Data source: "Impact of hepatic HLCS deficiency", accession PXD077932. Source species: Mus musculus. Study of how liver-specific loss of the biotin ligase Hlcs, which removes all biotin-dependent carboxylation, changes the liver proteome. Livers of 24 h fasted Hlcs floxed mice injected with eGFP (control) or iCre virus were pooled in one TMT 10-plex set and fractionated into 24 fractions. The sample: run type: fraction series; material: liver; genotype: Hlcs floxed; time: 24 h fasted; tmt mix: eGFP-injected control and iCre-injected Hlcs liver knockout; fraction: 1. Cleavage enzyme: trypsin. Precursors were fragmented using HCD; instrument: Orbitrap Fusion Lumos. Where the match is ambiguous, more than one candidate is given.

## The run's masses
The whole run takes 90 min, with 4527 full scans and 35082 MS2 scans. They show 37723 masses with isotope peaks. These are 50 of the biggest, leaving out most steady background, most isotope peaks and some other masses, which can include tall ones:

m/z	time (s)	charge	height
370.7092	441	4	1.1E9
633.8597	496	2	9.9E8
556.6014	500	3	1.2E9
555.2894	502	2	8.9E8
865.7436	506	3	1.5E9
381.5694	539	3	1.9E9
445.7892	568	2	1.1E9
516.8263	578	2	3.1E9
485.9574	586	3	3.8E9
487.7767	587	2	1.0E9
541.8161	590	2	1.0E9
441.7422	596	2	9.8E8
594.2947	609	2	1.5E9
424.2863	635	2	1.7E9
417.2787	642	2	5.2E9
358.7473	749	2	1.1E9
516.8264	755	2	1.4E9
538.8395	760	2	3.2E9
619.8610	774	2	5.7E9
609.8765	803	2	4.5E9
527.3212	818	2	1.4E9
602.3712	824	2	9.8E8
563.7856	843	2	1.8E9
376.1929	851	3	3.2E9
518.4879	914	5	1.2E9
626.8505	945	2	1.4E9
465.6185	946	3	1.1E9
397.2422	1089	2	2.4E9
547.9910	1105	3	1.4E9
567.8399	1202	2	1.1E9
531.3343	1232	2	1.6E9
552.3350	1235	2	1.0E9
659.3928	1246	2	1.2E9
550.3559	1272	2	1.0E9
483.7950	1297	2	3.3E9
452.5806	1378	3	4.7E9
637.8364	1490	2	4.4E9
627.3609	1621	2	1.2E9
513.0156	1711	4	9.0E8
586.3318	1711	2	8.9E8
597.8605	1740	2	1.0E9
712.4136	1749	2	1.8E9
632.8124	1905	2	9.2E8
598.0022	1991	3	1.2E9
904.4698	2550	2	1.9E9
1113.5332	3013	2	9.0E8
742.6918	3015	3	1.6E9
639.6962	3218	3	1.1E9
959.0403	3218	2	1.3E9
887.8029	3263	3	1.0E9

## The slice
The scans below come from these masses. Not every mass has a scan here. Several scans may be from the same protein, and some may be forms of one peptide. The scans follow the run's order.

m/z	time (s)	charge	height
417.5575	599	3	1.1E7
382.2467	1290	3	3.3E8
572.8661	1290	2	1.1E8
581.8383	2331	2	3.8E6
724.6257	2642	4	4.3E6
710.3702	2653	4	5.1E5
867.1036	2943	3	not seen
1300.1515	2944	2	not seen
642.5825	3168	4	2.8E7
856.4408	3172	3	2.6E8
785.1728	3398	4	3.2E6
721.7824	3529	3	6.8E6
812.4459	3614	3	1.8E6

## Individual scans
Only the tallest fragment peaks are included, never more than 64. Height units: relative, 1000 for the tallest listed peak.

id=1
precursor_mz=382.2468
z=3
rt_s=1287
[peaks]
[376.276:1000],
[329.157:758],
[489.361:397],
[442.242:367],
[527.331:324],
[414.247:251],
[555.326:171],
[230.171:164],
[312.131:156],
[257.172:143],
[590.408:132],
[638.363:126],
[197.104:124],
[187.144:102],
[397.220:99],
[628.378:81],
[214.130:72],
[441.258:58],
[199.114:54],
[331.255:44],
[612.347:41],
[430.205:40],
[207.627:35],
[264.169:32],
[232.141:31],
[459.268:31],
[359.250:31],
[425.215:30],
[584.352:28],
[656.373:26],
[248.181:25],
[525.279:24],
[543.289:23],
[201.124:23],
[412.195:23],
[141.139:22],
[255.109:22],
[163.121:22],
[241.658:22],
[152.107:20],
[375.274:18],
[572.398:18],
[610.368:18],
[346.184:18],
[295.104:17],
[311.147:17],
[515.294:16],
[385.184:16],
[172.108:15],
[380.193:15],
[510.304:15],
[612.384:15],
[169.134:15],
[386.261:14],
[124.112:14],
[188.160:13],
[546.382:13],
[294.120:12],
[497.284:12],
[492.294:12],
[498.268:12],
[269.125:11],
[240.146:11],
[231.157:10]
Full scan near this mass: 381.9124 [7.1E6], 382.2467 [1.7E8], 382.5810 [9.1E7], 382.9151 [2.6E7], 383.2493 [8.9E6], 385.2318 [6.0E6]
Ions assigned: 376.276 = y1 +K(+229.16); 489.361 = y2 +L; 590.408 = y3 +T; 214.130 = b2 +GR; 329.157 = b3 +D; 442.242 = b4 +L; 555.326 = b5 +L; 656.373 = b6 +T; 359.250 = y1-NH3; 572.398 = y3-H2O; 197.104 = b2-NH3; 311.147 = b3-H2O; 312.131 = b3-NH3; 425.215 = b4-NH3; 638.363 = b6-H2O; 414.247 = a4; 527.331 = a5; 628.378 = a6; 230.171 = intact tag
Sequence: GRDLLTLK(+229.16) (confidence 99%)
Source protein: Ornithine transcarbamylase, mitochondrial (Otc, P11725)

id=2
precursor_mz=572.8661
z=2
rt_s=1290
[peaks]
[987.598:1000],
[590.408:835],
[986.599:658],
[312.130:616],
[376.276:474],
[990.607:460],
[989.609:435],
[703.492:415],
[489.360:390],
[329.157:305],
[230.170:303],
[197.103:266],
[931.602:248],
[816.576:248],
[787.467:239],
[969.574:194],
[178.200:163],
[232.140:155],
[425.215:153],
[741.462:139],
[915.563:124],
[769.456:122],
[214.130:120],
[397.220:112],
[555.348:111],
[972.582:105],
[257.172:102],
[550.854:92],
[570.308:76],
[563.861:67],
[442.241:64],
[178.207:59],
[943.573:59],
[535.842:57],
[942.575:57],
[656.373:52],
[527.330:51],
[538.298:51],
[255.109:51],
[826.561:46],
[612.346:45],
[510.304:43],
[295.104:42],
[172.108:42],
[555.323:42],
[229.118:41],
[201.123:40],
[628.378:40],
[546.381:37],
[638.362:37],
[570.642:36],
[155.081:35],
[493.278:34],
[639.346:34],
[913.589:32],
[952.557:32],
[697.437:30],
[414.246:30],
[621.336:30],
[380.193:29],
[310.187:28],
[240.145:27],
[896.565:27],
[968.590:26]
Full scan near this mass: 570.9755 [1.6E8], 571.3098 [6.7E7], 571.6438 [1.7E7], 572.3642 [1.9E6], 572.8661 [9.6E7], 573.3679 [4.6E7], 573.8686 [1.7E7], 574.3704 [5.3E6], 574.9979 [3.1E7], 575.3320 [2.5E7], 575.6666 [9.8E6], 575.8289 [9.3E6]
Same neutral mass as scan 1, in a different charge state and at about the same time. The peaks in common include that scan's b2, b3, b4, b5, b6, y1, y2 and y3.
Ions assigned: 376.276 = y1 +K(+229.16); 489.360 = y2 +L; 590.408 = y3 +T; 703.492 = y4 +L; 816.576 = y5 +L; 931.602 = y6 +D; 214.130 = b2 +GR; 329.157 = b3 +D; 442.241 = b4 +L; 555.323 = b5 +L; 656.373 = b6 +T; 769.456 = b7 +L; 913.589 = y6-H2O; 535.842 = y7-NH3 2+; 197.103 = b2-NH3; 312.130 = b3-NH3; 425.215 = b4-NH3; 538.298 = b5-NH3; 638.362 = b6-H2O; 639.346 = b6-NH3; 414.246 = a4; 527.330 = a5; 628.378 = a6; 741.462 = a7; 563.861 = precursor-H2O 2+; 201.123 = int. DL-CO; 229.118 = int. DL; 230.170 = intact tag
Sequence: GRDLLTLK(+229.16) (confidence 99%)
Source protein: Ornithine transcarbamylase, mitochondrial (Otc, P11725)

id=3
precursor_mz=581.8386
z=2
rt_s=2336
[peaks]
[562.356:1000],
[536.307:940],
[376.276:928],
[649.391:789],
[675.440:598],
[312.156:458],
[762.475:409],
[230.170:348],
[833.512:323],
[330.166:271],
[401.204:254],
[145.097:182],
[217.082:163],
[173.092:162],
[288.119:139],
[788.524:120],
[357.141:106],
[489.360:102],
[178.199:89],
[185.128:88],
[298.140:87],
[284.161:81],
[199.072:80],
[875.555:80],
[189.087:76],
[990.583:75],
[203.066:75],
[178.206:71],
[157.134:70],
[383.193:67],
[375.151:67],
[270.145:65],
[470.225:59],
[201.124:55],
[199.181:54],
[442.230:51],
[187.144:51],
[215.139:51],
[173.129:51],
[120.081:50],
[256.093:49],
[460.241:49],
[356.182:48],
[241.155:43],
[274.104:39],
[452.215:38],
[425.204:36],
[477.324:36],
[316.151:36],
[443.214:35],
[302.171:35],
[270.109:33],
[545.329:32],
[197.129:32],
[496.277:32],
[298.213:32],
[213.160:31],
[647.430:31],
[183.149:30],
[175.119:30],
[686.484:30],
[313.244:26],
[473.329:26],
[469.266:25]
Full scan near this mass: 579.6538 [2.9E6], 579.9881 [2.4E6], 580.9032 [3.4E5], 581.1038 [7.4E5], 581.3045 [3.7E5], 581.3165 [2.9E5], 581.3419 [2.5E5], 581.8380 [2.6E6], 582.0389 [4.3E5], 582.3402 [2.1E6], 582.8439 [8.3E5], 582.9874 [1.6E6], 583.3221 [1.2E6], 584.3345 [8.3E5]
Ions assigned: 376.276 = y1 +K(+229.16); 562.356 = y2 +W; 675.440 = y3 +L; 788.524 = y4 +L; 875.555 = y5 +S; 217.082 = b2 +ES; 288.119 = b3 +A; 375.151 = b4 +S; 545.329 = y2-NH3; 199.072 = b2-H2O; 270.109 = b3-H2O; 357.141 = b4-H2O; 470.225 = b5-H2O; 189.087 = a2; 230.170 = intact tag
Sequence: ESASLLWK(+229.16) (confidence 99%)
Source protein: Protein transport protein Sec16A (Sec16a, E9QAT4)

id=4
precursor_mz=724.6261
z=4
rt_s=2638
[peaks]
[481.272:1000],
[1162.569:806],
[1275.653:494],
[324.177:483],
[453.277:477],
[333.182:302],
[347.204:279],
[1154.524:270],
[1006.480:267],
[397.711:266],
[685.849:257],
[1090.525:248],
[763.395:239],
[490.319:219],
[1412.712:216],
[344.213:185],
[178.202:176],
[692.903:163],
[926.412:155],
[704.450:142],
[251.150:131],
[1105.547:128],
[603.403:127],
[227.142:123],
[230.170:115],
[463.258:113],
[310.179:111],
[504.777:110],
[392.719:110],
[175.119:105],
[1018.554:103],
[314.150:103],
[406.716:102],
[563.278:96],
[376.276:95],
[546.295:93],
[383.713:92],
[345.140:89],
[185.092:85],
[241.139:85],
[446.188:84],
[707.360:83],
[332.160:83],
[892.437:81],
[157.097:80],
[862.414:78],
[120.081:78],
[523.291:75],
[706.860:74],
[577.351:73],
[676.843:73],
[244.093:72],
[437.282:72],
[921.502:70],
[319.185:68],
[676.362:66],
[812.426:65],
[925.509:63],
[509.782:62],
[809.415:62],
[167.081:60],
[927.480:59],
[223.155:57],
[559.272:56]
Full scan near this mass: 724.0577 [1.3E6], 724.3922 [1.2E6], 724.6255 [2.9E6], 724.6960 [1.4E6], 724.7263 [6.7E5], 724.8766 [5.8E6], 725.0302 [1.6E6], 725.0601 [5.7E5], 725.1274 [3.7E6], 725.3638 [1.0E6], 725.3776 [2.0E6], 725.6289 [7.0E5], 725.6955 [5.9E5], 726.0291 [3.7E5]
Ions assigned: 175.119 = y1 +R; 347.204 = y3 +TA; 563.278 = y5 +TD; 676.362 = y6 +L; 763.395 = y7 +S; 892.437 = y8 +E; 1006.480 = y9 +N; 1105.547 = y10 +V; 1162.569 = y11 +G; 1275.653 = y12 +L; 1412.712 = y13 +H; 706.860 = y13 2+; 344.213 = b2 +(+229.16)-GG; 481.272 = b3 +H; 241.139 = b3 2+; 333.182 = b5 2+ +PS; 812.426 = b6 +F; 406.716 = b6 2+; 925.509 = b7 +L; 463.258 = b7 2+; 685.849 = b11 2+; 324.177 = b5-H2O 2+; 397.711 = b6-H2O 2+; 504.777 = b8-H2O 2+; 676.843 = b11-H2O 2+; 453.277 = a3; 157.097 = int. GV; 167.081 = int. PS-H2O; 185.092 = int. PS; 223.155 = int. IH-CO; 244.093 = int. QD; 251.150 = int. IH; 314.150 = int. PSF-H2O; 332.160 = int. PSF; 345.140 = int. TQD; 446.188 = int. TTQD; 546.295 = int. PSFLT; 120.081 = F immonium; 230.170 = intact tag; 707.360 = y13 2+ M+1
Sequence: (+229.16)-GGHPSFLTTQDIHLGVNESLTDTAR (confidence 99%)
Source protein: Ornithine transcarbamylase, mitochondrial (Otc, P11725)

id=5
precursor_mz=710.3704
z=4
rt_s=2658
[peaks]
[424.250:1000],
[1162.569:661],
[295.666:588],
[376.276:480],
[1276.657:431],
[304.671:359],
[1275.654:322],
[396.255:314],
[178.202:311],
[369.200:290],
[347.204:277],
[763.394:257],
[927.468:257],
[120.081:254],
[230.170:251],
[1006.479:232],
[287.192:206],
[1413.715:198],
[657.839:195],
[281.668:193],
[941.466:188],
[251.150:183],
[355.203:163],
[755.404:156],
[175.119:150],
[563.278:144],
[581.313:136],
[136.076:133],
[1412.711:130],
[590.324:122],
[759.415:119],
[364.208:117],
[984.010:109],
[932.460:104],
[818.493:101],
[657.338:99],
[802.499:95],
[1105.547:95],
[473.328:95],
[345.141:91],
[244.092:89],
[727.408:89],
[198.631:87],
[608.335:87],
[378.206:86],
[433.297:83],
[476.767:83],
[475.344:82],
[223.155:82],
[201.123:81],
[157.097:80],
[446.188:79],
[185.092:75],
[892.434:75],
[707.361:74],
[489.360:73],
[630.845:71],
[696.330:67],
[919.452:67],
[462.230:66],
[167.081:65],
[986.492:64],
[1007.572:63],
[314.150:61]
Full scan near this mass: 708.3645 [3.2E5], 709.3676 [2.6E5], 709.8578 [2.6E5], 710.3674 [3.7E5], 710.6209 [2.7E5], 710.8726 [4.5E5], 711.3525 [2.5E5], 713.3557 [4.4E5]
Compared with scan 4, the neutral mass is about 57.02 Da lighter. The peaks in common include scan 4's y5, y7, y8, y9, y10, y11, y12 and y13. Shifted by that mass, divided by the ion's charge: scan 4's b2 to 287.192 (b1 here), b3 to 424.250 (b2 here), b5 2+ to 304.671 (b4 2+ here), b6 to 755.404 (b5 here), b6 2+ to 378.206 (b5 2+ here).
Ions assigned: 175.119 = y1 +R; 347.204 = y3 +TA; 462.230 = y4 +D; 563.278 = y5 +T; 763.394 = y7 +SL; 892.434 = y8 +E; 1006.479 = y9 +N; 1105.547 = y10 +V; 1162.569 = y11 +G; 1275.654 = y12 +L; 1412.711 = y13 +H; 287.192 = b1 +(+229.16)-G; 424.250 = b2 +H; 608.335 = b4 +PS; 304.671 = b4 2+; 755.404 = b5 +F; 378.206 = b5 2+; 657.338 = b10 2+; 590.324 = b4-H2O; 295.666 = b4-H2O 2+; 369.200 = b5-H2O 2+; 396.255 = a2; 727.408 = a5; 157.097 = int. GV; 167.081 = int. PS-H2O; 185.092 = int. PS; 201.123 = int. SL; 223.155 = int. IH-CO; 244.092 = int. QD; 251.150 = int. IH; 345.141 = int. TQD; 446.188 = int. TTQD; 120.081 = F immonium; 230.170 = intact tag; 1276.657 = y12 M+1; 1413.715 = y13 M+1
Sequence: (+229.16)-GHPSFLTTQDIHLGVNESLTDTAR (confidence 99%)
Source protein: Ornithine transcarbamylase, mitochondrial (Otc, P11725)

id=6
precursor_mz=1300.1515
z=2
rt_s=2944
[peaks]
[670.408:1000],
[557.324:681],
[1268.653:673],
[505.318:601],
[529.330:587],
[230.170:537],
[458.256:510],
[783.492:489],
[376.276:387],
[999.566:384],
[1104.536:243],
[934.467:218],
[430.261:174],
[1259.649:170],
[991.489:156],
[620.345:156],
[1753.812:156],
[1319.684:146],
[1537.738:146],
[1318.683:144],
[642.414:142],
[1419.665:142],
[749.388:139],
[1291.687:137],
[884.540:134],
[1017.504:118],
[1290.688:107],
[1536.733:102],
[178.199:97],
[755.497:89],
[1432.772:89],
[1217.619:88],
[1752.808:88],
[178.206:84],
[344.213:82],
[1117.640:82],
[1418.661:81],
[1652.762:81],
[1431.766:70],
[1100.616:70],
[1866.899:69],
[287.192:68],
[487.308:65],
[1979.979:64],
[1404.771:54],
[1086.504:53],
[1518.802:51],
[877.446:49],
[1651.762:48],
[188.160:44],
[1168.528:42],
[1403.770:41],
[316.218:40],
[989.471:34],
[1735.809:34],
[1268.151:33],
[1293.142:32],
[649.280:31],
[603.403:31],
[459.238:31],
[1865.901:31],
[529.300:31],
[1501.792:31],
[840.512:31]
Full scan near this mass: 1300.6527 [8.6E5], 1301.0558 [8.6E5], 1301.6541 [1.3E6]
Ions assigned: 376.276 = y1 +K(+229.16); 505.318 = y2 +E; 620.345 = y3 +D; 749.388 = y4 +E; 877.446 = y5 +Q; 934.467 = y6 +G; 1168.528 = y8 +SM(+15.99); 287.192 = b1 +(+229.16)-G; 344.213 = b2 +G; 458.256 = b3 +N; 557.324 = b4 +V; 670.408 = b5 +L; 783.492 = b6 +I; 884.540 = b7 +T; 999.566 = b8 +D; 1100.616 = b9 +T; 1318.683 = b10 +W(+31.99); 1431.766 = b11 +I; 1518.802 = b12 +S; 487.308 = y2-H2O; 1017.504 = y7-CH4SO; 1104.536 = y8-CH4SO; 1217.619 = y9-CH4SO; 1536.733 = y11-CH4SO; 1651.762 = y12-CH4SO; 1752.808 = y13-CH4SO; 1865.901 = y14-CH4SO; 316.218 = a2; 430.261 = a3; 529.330 = a4; 642.414 = a5; 755.497 = a6; 1290.688 = a10; 1403.770 = a11; 1268.151 = precursor-CH4SO 2+; 230.170 = intact tag; 1291.687 = a10 M+1; 1319.684 = b10 M+1; 1404.771 = a11 M+1; 1432.772 = b11 M+1; 1537.738 = y11-CH4SO M+1; 1652.762 = y12-CH4SO M+1; 1753.812 = y13-CH4SO M+1
Sequence: (+229.16)-GGNVLITDTW(+31.99)ISM(+15.99)GQEDEK(+229.16) (confidence 90%)
Source protein: Ornithine transcarbamylase, mitochondrial (Otc, P11725)

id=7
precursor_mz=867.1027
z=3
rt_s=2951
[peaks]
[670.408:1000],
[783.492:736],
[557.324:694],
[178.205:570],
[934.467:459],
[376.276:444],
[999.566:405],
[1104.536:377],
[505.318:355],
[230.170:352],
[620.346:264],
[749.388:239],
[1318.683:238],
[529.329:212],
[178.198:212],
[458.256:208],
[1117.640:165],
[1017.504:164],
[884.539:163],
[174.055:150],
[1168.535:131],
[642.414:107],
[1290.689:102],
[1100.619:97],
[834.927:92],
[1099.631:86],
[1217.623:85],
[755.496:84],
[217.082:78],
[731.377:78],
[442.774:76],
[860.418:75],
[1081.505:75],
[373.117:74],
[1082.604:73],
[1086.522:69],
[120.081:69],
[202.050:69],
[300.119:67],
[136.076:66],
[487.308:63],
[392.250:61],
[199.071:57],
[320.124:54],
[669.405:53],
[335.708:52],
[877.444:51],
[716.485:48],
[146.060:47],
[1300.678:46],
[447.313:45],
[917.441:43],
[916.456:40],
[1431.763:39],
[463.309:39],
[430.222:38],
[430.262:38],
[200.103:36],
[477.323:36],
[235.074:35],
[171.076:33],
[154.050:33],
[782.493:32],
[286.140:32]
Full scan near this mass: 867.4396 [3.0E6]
Same neutral mass as scan 6, in a different charge state and at about the same time. Shared peaks include that scan's b11, y1, y2, y3, y4, y5, y6 and y8.
Ions assigned: 376.276 = y1 +K(+229.16); 505.318 = y2 +E; 620.346 = y3 +D; 749.388 = y4 +E; 877.444 = y5 +Q; 934.467 = y6 +G; 1081.505 = y7 +M(+15.99); 1168.535 = y8 +S; 458.256 = b3 +(+229.16)-GGN; 557.324 = b4 +V; 670.408 = b5 +L; 783.492 = b6 +I; 884.539 = b7 +T; 999.566 = b8 +D; 1100.619 = b9 +T; 1318.683 = b10 +W(+31.99); 1431.763 = b11 +I; 487.308 = y2-H2O; 731.377 = y4-H2O; 860.418 = y5-NH3; 430.222 = y5-H2O 2+; 916.456 = y6-H2O; 917.441 = y6-NH3; 1017.504 = y7-CH4SO; 1104.536 = y8-CH4SO; 1217.623 = y9-CH4SO; 1082.604 = b9-H2O; 1300.678 = b10-H2O; 430.262 = a3; 529.329 = a4; 642.414 = a5; 755.496 = a6; 1290.689 = a10; 199.071 = int. TD-H2O; 217.082 = int. TD; 235.074 = int. SM(+15.99); 320.124 = int. TW(+31.99); 230.170 = intact tag
Sequence: (+229.16)-GGNVLITDTW(+31.99)ISM(+15.99)GQEDEK(+229.16) (confidence 90%)
Source protein: Ornithine transcarbamylase, mitochondrial (Otc, P11725)

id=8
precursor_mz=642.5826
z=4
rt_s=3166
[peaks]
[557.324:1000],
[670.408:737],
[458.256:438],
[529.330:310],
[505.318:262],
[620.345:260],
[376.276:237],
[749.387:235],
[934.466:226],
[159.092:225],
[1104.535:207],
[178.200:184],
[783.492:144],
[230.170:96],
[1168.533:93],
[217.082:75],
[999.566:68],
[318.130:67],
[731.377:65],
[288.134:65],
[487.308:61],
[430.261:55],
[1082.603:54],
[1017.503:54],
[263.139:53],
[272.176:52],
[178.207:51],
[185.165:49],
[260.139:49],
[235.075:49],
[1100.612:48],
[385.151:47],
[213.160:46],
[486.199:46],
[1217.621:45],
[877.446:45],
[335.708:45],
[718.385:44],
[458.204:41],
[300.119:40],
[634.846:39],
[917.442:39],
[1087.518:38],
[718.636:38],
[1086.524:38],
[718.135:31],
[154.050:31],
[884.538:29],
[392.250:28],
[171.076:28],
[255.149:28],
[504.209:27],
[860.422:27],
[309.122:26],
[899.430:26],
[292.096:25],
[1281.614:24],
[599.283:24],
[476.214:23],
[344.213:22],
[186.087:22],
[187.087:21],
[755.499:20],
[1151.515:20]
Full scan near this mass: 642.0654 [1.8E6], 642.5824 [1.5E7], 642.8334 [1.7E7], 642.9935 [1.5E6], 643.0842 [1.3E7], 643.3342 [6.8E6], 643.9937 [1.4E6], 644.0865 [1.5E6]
Against scan 7, the neutral mass is about 31.98 Da lighter. The peaks in common include scan 7's b9, y1, y2, y3, y4, y5, y6 and y8.
Ions assigned: 376.276 = y1 +K(+229.16); 505.318 = y2 +E; 620.345 = y3 +D; 749.387 = y4 +E; 877.446 = y5 +Q; 934.466 = y6 +G; 1168.533 = y8 +SM(+15.99); 1281.614 = y9 +I; 344.213 = b2 +(+229.16)-GG; 458.256 = b3 +N; 557.324 = b4 +V; 670.408 = b5 +L; 783.492 = b6 +I; 884.538 = b7 +T; 999.566 = b8 +D; 1100.612 = b9 +T; 487.308 = y2-H2O; 731.377 = y4-H2O; 860.422 = y5-NH3; 917.442 = y6-NH3; 1017.503 = y7-CH4SO; 1104.535 = y8-CH4SO; 1151.515 = y8-NH3; 1217.621 = y9-CH4SO; 1082.603 = b9-H2O; 430.261 = a3; 529.330 = a4; 755.499 = a6; 185.165 = int. VL-CO; 186.087 = int. GQ; 213.160 = int. VL; 217.082 = int. TD; 235.075 = int. SM(+15.99); 260.139 = int. TW-CO; 288.134 = int. TW; 292.096 = int. SM(+15.99)G; 300.119 = int. TDT-H2O; 318.130 = int. TDT; 504.209 = int. TDTW; 159.092 = W immonium; 230.170 = intact tag
Sequence: (+229.16)-GGNVLITDTWISM(+15.99)GQEDEK(+229.16) (confidence 99%)
Source protein: Ornithine transcarbamylase, mitochondrial (Otc, P11725)

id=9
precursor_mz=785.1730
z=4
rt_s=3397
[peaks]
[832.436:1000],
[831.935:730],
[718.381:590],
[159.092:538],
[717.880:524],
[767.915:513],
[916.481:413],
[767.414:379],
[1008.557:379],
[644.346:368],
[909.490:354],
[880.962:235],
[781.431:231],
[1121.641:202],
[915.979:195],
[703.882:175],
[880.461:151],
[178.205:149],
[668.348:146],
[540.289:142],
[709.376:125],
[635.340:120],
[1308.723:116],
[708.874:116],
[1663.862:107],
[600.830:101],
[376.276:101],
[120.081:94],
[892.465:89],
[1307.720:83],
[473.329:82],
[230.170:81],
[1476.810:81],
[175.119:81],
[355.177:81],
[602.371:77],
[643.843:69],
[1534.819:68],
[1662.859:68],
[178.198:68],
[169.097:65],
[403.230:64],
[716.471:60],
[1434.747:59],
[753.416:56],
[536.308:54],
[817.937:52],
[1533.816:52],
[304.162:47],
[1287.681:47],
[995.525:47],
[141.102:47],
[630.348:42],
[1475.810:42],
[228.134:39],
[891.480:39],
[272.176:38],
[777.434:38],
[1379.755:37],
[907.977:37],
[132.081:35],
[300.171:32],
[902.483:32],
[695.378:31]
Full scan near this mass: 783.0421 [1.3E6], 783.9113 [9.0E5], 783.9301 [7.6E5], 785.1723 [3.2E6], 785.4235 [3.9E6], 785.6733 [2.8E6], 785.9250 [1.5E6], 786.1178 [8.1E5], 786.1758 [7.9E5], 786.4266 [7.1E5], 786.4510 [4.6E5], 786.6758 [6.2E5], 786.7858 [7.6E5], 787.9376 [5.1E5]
Ions assigned: 175.119 = y1 +R; 304.162 = y2 +E; 403.230 = y3 +V; 540.289 = y4 +H; 668.348 = y5 +Q; 781.431 = y6 +L; 909.490 = y7 +Q; 1008.557 = y8 +V; 1121.641 = y9 +L; 1307.720 = y10 +W; 1475.810 = y12 +PA; 716.471 = b2 +(+229.16)-EK(+229.16); 536.308 = b5 2+ +PEE; 600.830 = b6 2+ +E; 1287.681 = b7 +S; 644.346 = b7 2+; 1434.747 = b8 +F; 717.880 = b8 2+; 1533.816 = b9 +V; 767.414 = b9 2+; 1662.859 = b10 +E; 831.935 = b10 2+; 880.461 = b11 2+ +P; 915.979 = b12 2+ +A; 891.480 = y7-H2O; 892.465 = y7-NH3; 635.340 = b7-H2O 2+; 708.874 = b8-H2O 2+; 141.102 = int. PA-CO; 169.097 = int. PA; 228.134 = int. VQ; 272.176 = int. WL-CO; 300.171 = int. WL; 355.177 = int. PAW; 120.081 = F immonium; 159.092 = W immonium; 230.170 = intact tag; 709.376 = b8-H2O 2+ M+1; 718.381 = b8 2+ M+1; 767.915 = b9 2+ M+1; 832.436 = b10 2+ M+1; 880.962 = b11 2+ M+1; 916.481 = b12 2+ M+1; 1308.723 = y10 M+1; 1534.819 = b9 M+1; 1663.862 = b10 M+1
Sequence: (+229.16)-EK(+229.16)PEEESFVEPAWLVQLQHVER (confidence 99%)
Source protein: Protein transport protein Sec16A (Sec16a, E9QAT4)

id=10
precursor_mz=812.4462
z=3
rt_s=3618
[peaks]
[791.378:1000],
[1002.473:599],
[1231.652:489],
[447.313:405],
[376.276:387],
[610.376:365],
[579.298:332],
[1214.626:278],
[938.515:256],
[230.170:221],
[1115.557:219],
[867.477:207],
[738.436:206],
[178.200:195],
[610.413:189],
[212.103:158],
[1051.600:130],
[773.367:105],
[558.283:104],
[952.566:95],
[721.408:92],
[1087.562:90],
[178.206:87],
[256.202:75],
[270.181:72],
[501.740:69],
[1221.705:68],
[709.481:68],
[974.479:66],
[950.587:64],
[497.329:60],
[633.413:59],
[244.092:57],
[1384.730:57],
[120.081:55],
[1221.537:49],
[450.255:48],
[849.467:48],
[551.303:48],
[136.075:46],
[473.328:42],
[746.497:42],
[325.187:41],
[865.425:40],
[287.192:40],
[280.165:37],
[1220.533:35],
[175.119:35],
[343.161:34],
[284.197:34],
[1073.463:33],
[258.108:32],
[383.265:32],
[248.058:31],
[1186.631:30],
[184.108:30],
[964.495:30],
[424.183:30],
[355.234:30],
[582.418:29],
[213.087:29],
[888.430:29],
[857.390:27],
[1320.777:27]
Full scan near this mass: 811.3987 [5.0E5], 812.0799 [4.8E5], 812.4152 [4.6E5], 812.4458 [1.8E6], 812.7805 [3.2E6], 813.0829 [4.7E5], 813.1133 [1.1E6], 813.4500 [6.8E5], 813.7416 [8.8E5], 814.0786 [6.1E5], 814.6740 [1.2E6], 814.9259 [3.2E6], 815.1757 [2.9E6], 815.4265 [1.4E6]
Ions assigned: 376.276 = y1 +K(+229.16); 447.313 = y2 +A; 610.376 = y3 +Y; 738.436 = y4 +Q; 867.477 = y5 +E; 938.515 = y6 +A; 1051.600 = y7 +L; 1221.705 = y8 +K(+42.01); 1320.777 = y9 +V; 287.192 = b1 +(+229.16)-G; 450.255 = b2 +Y; 579.298 = b3 +E; 791.378 = b5 +PD; 888.430 = b6 +P; 1002.473 = b7 +N; 1115.557 = b8 +I; 1214.626 = b9 +V; 1384.730 = b10 +K(+42.01); 721.408 = y4-NH3; 773.367 = b5-H2O; 551.303 = a3; 974.479 = a7; 1087.562 = a8; 1186.631 = a9; 184.108 = int. PN-CO; 212.103 = int. PN; 213.087 = int. PD; 256.202 = int. K(+42.01)L-CO; 258.108 = int. EQ; 270.181 = int. VK(+42.01); 284.197 = int. K(+42.01)L; 325.187 = int. PNI; 355.234 = int. K(+42.01)LA; 383.265 = int. IVK(+42.01); 424.183 = int. PDPN; 136.075 = Y immonium; 230.170 = intact tag
Sequence: (+229.16)-GYEPDPNIVK(+42.01)LAEQYAK(+229.16) (confidence 90%)
Source protein: Ornithine transcarbamylase, mitochondrial (Otc, P11725)

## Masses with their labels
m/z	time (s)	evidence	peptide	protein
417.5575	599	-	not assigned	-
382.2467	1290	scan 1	GRDLLTLK(+229.16)	Otc
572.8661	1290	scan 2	GRDLLTLK(+229.16)	Otc
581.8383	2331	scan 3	ESASLLWK(+229.16)	Sec16a
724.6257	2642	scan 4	(+229.16)-GGHPSFLTTQDIHLGVNESLTDTAR	Otc
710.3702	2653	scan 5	(+229.16)-GHPSFLTTQDIHLGVNESLTDTAR	Otc
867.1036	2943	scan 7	(+229.16)-GGNVLITDTW(+31.99)ISM(+15.99)GQEDEK(+229.16)	Otc
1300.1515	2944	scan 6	(+229.16)-GGNVLITDTW(+31.99)ISM(+15.99)GQEDEK(+229.16)	Otc
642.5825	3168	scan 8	(+229.16)-GGNVLITDTWISM(+15.99)GQEDEK(+229.16)	Otc
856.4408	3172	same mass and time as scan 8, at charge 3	(+229.16)-GGNVLITDTWISM(+15.99)GQEDEK(+229.16)	Otc
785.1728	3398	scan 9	(+229.16)-EK(+229.16)PEEESFVEPAWLVQLQHVER	Sec16a
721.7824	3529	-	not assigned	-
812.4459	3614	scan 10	(+229.16)-GYEPDPNIVK(+42.01)LAEQYAK(+229.16)	Otc

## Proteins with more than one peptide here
- Scans 1, 2, 4, 5, 6, 7, 8 and 10: 5 peptides of Ornithine transcarbamylase, mitochondrial (Otc, P11725). These scans cover residues 39-46, 105-129, 222-238 and 256-274 of its 354 residues.
- Scans 3 and 9: 2 peptides of Protein transport protein Sec16A (Sec16a, E9QAT4). These scans cover residues 1547-1554 and 1879-1900 of its 2357 residues.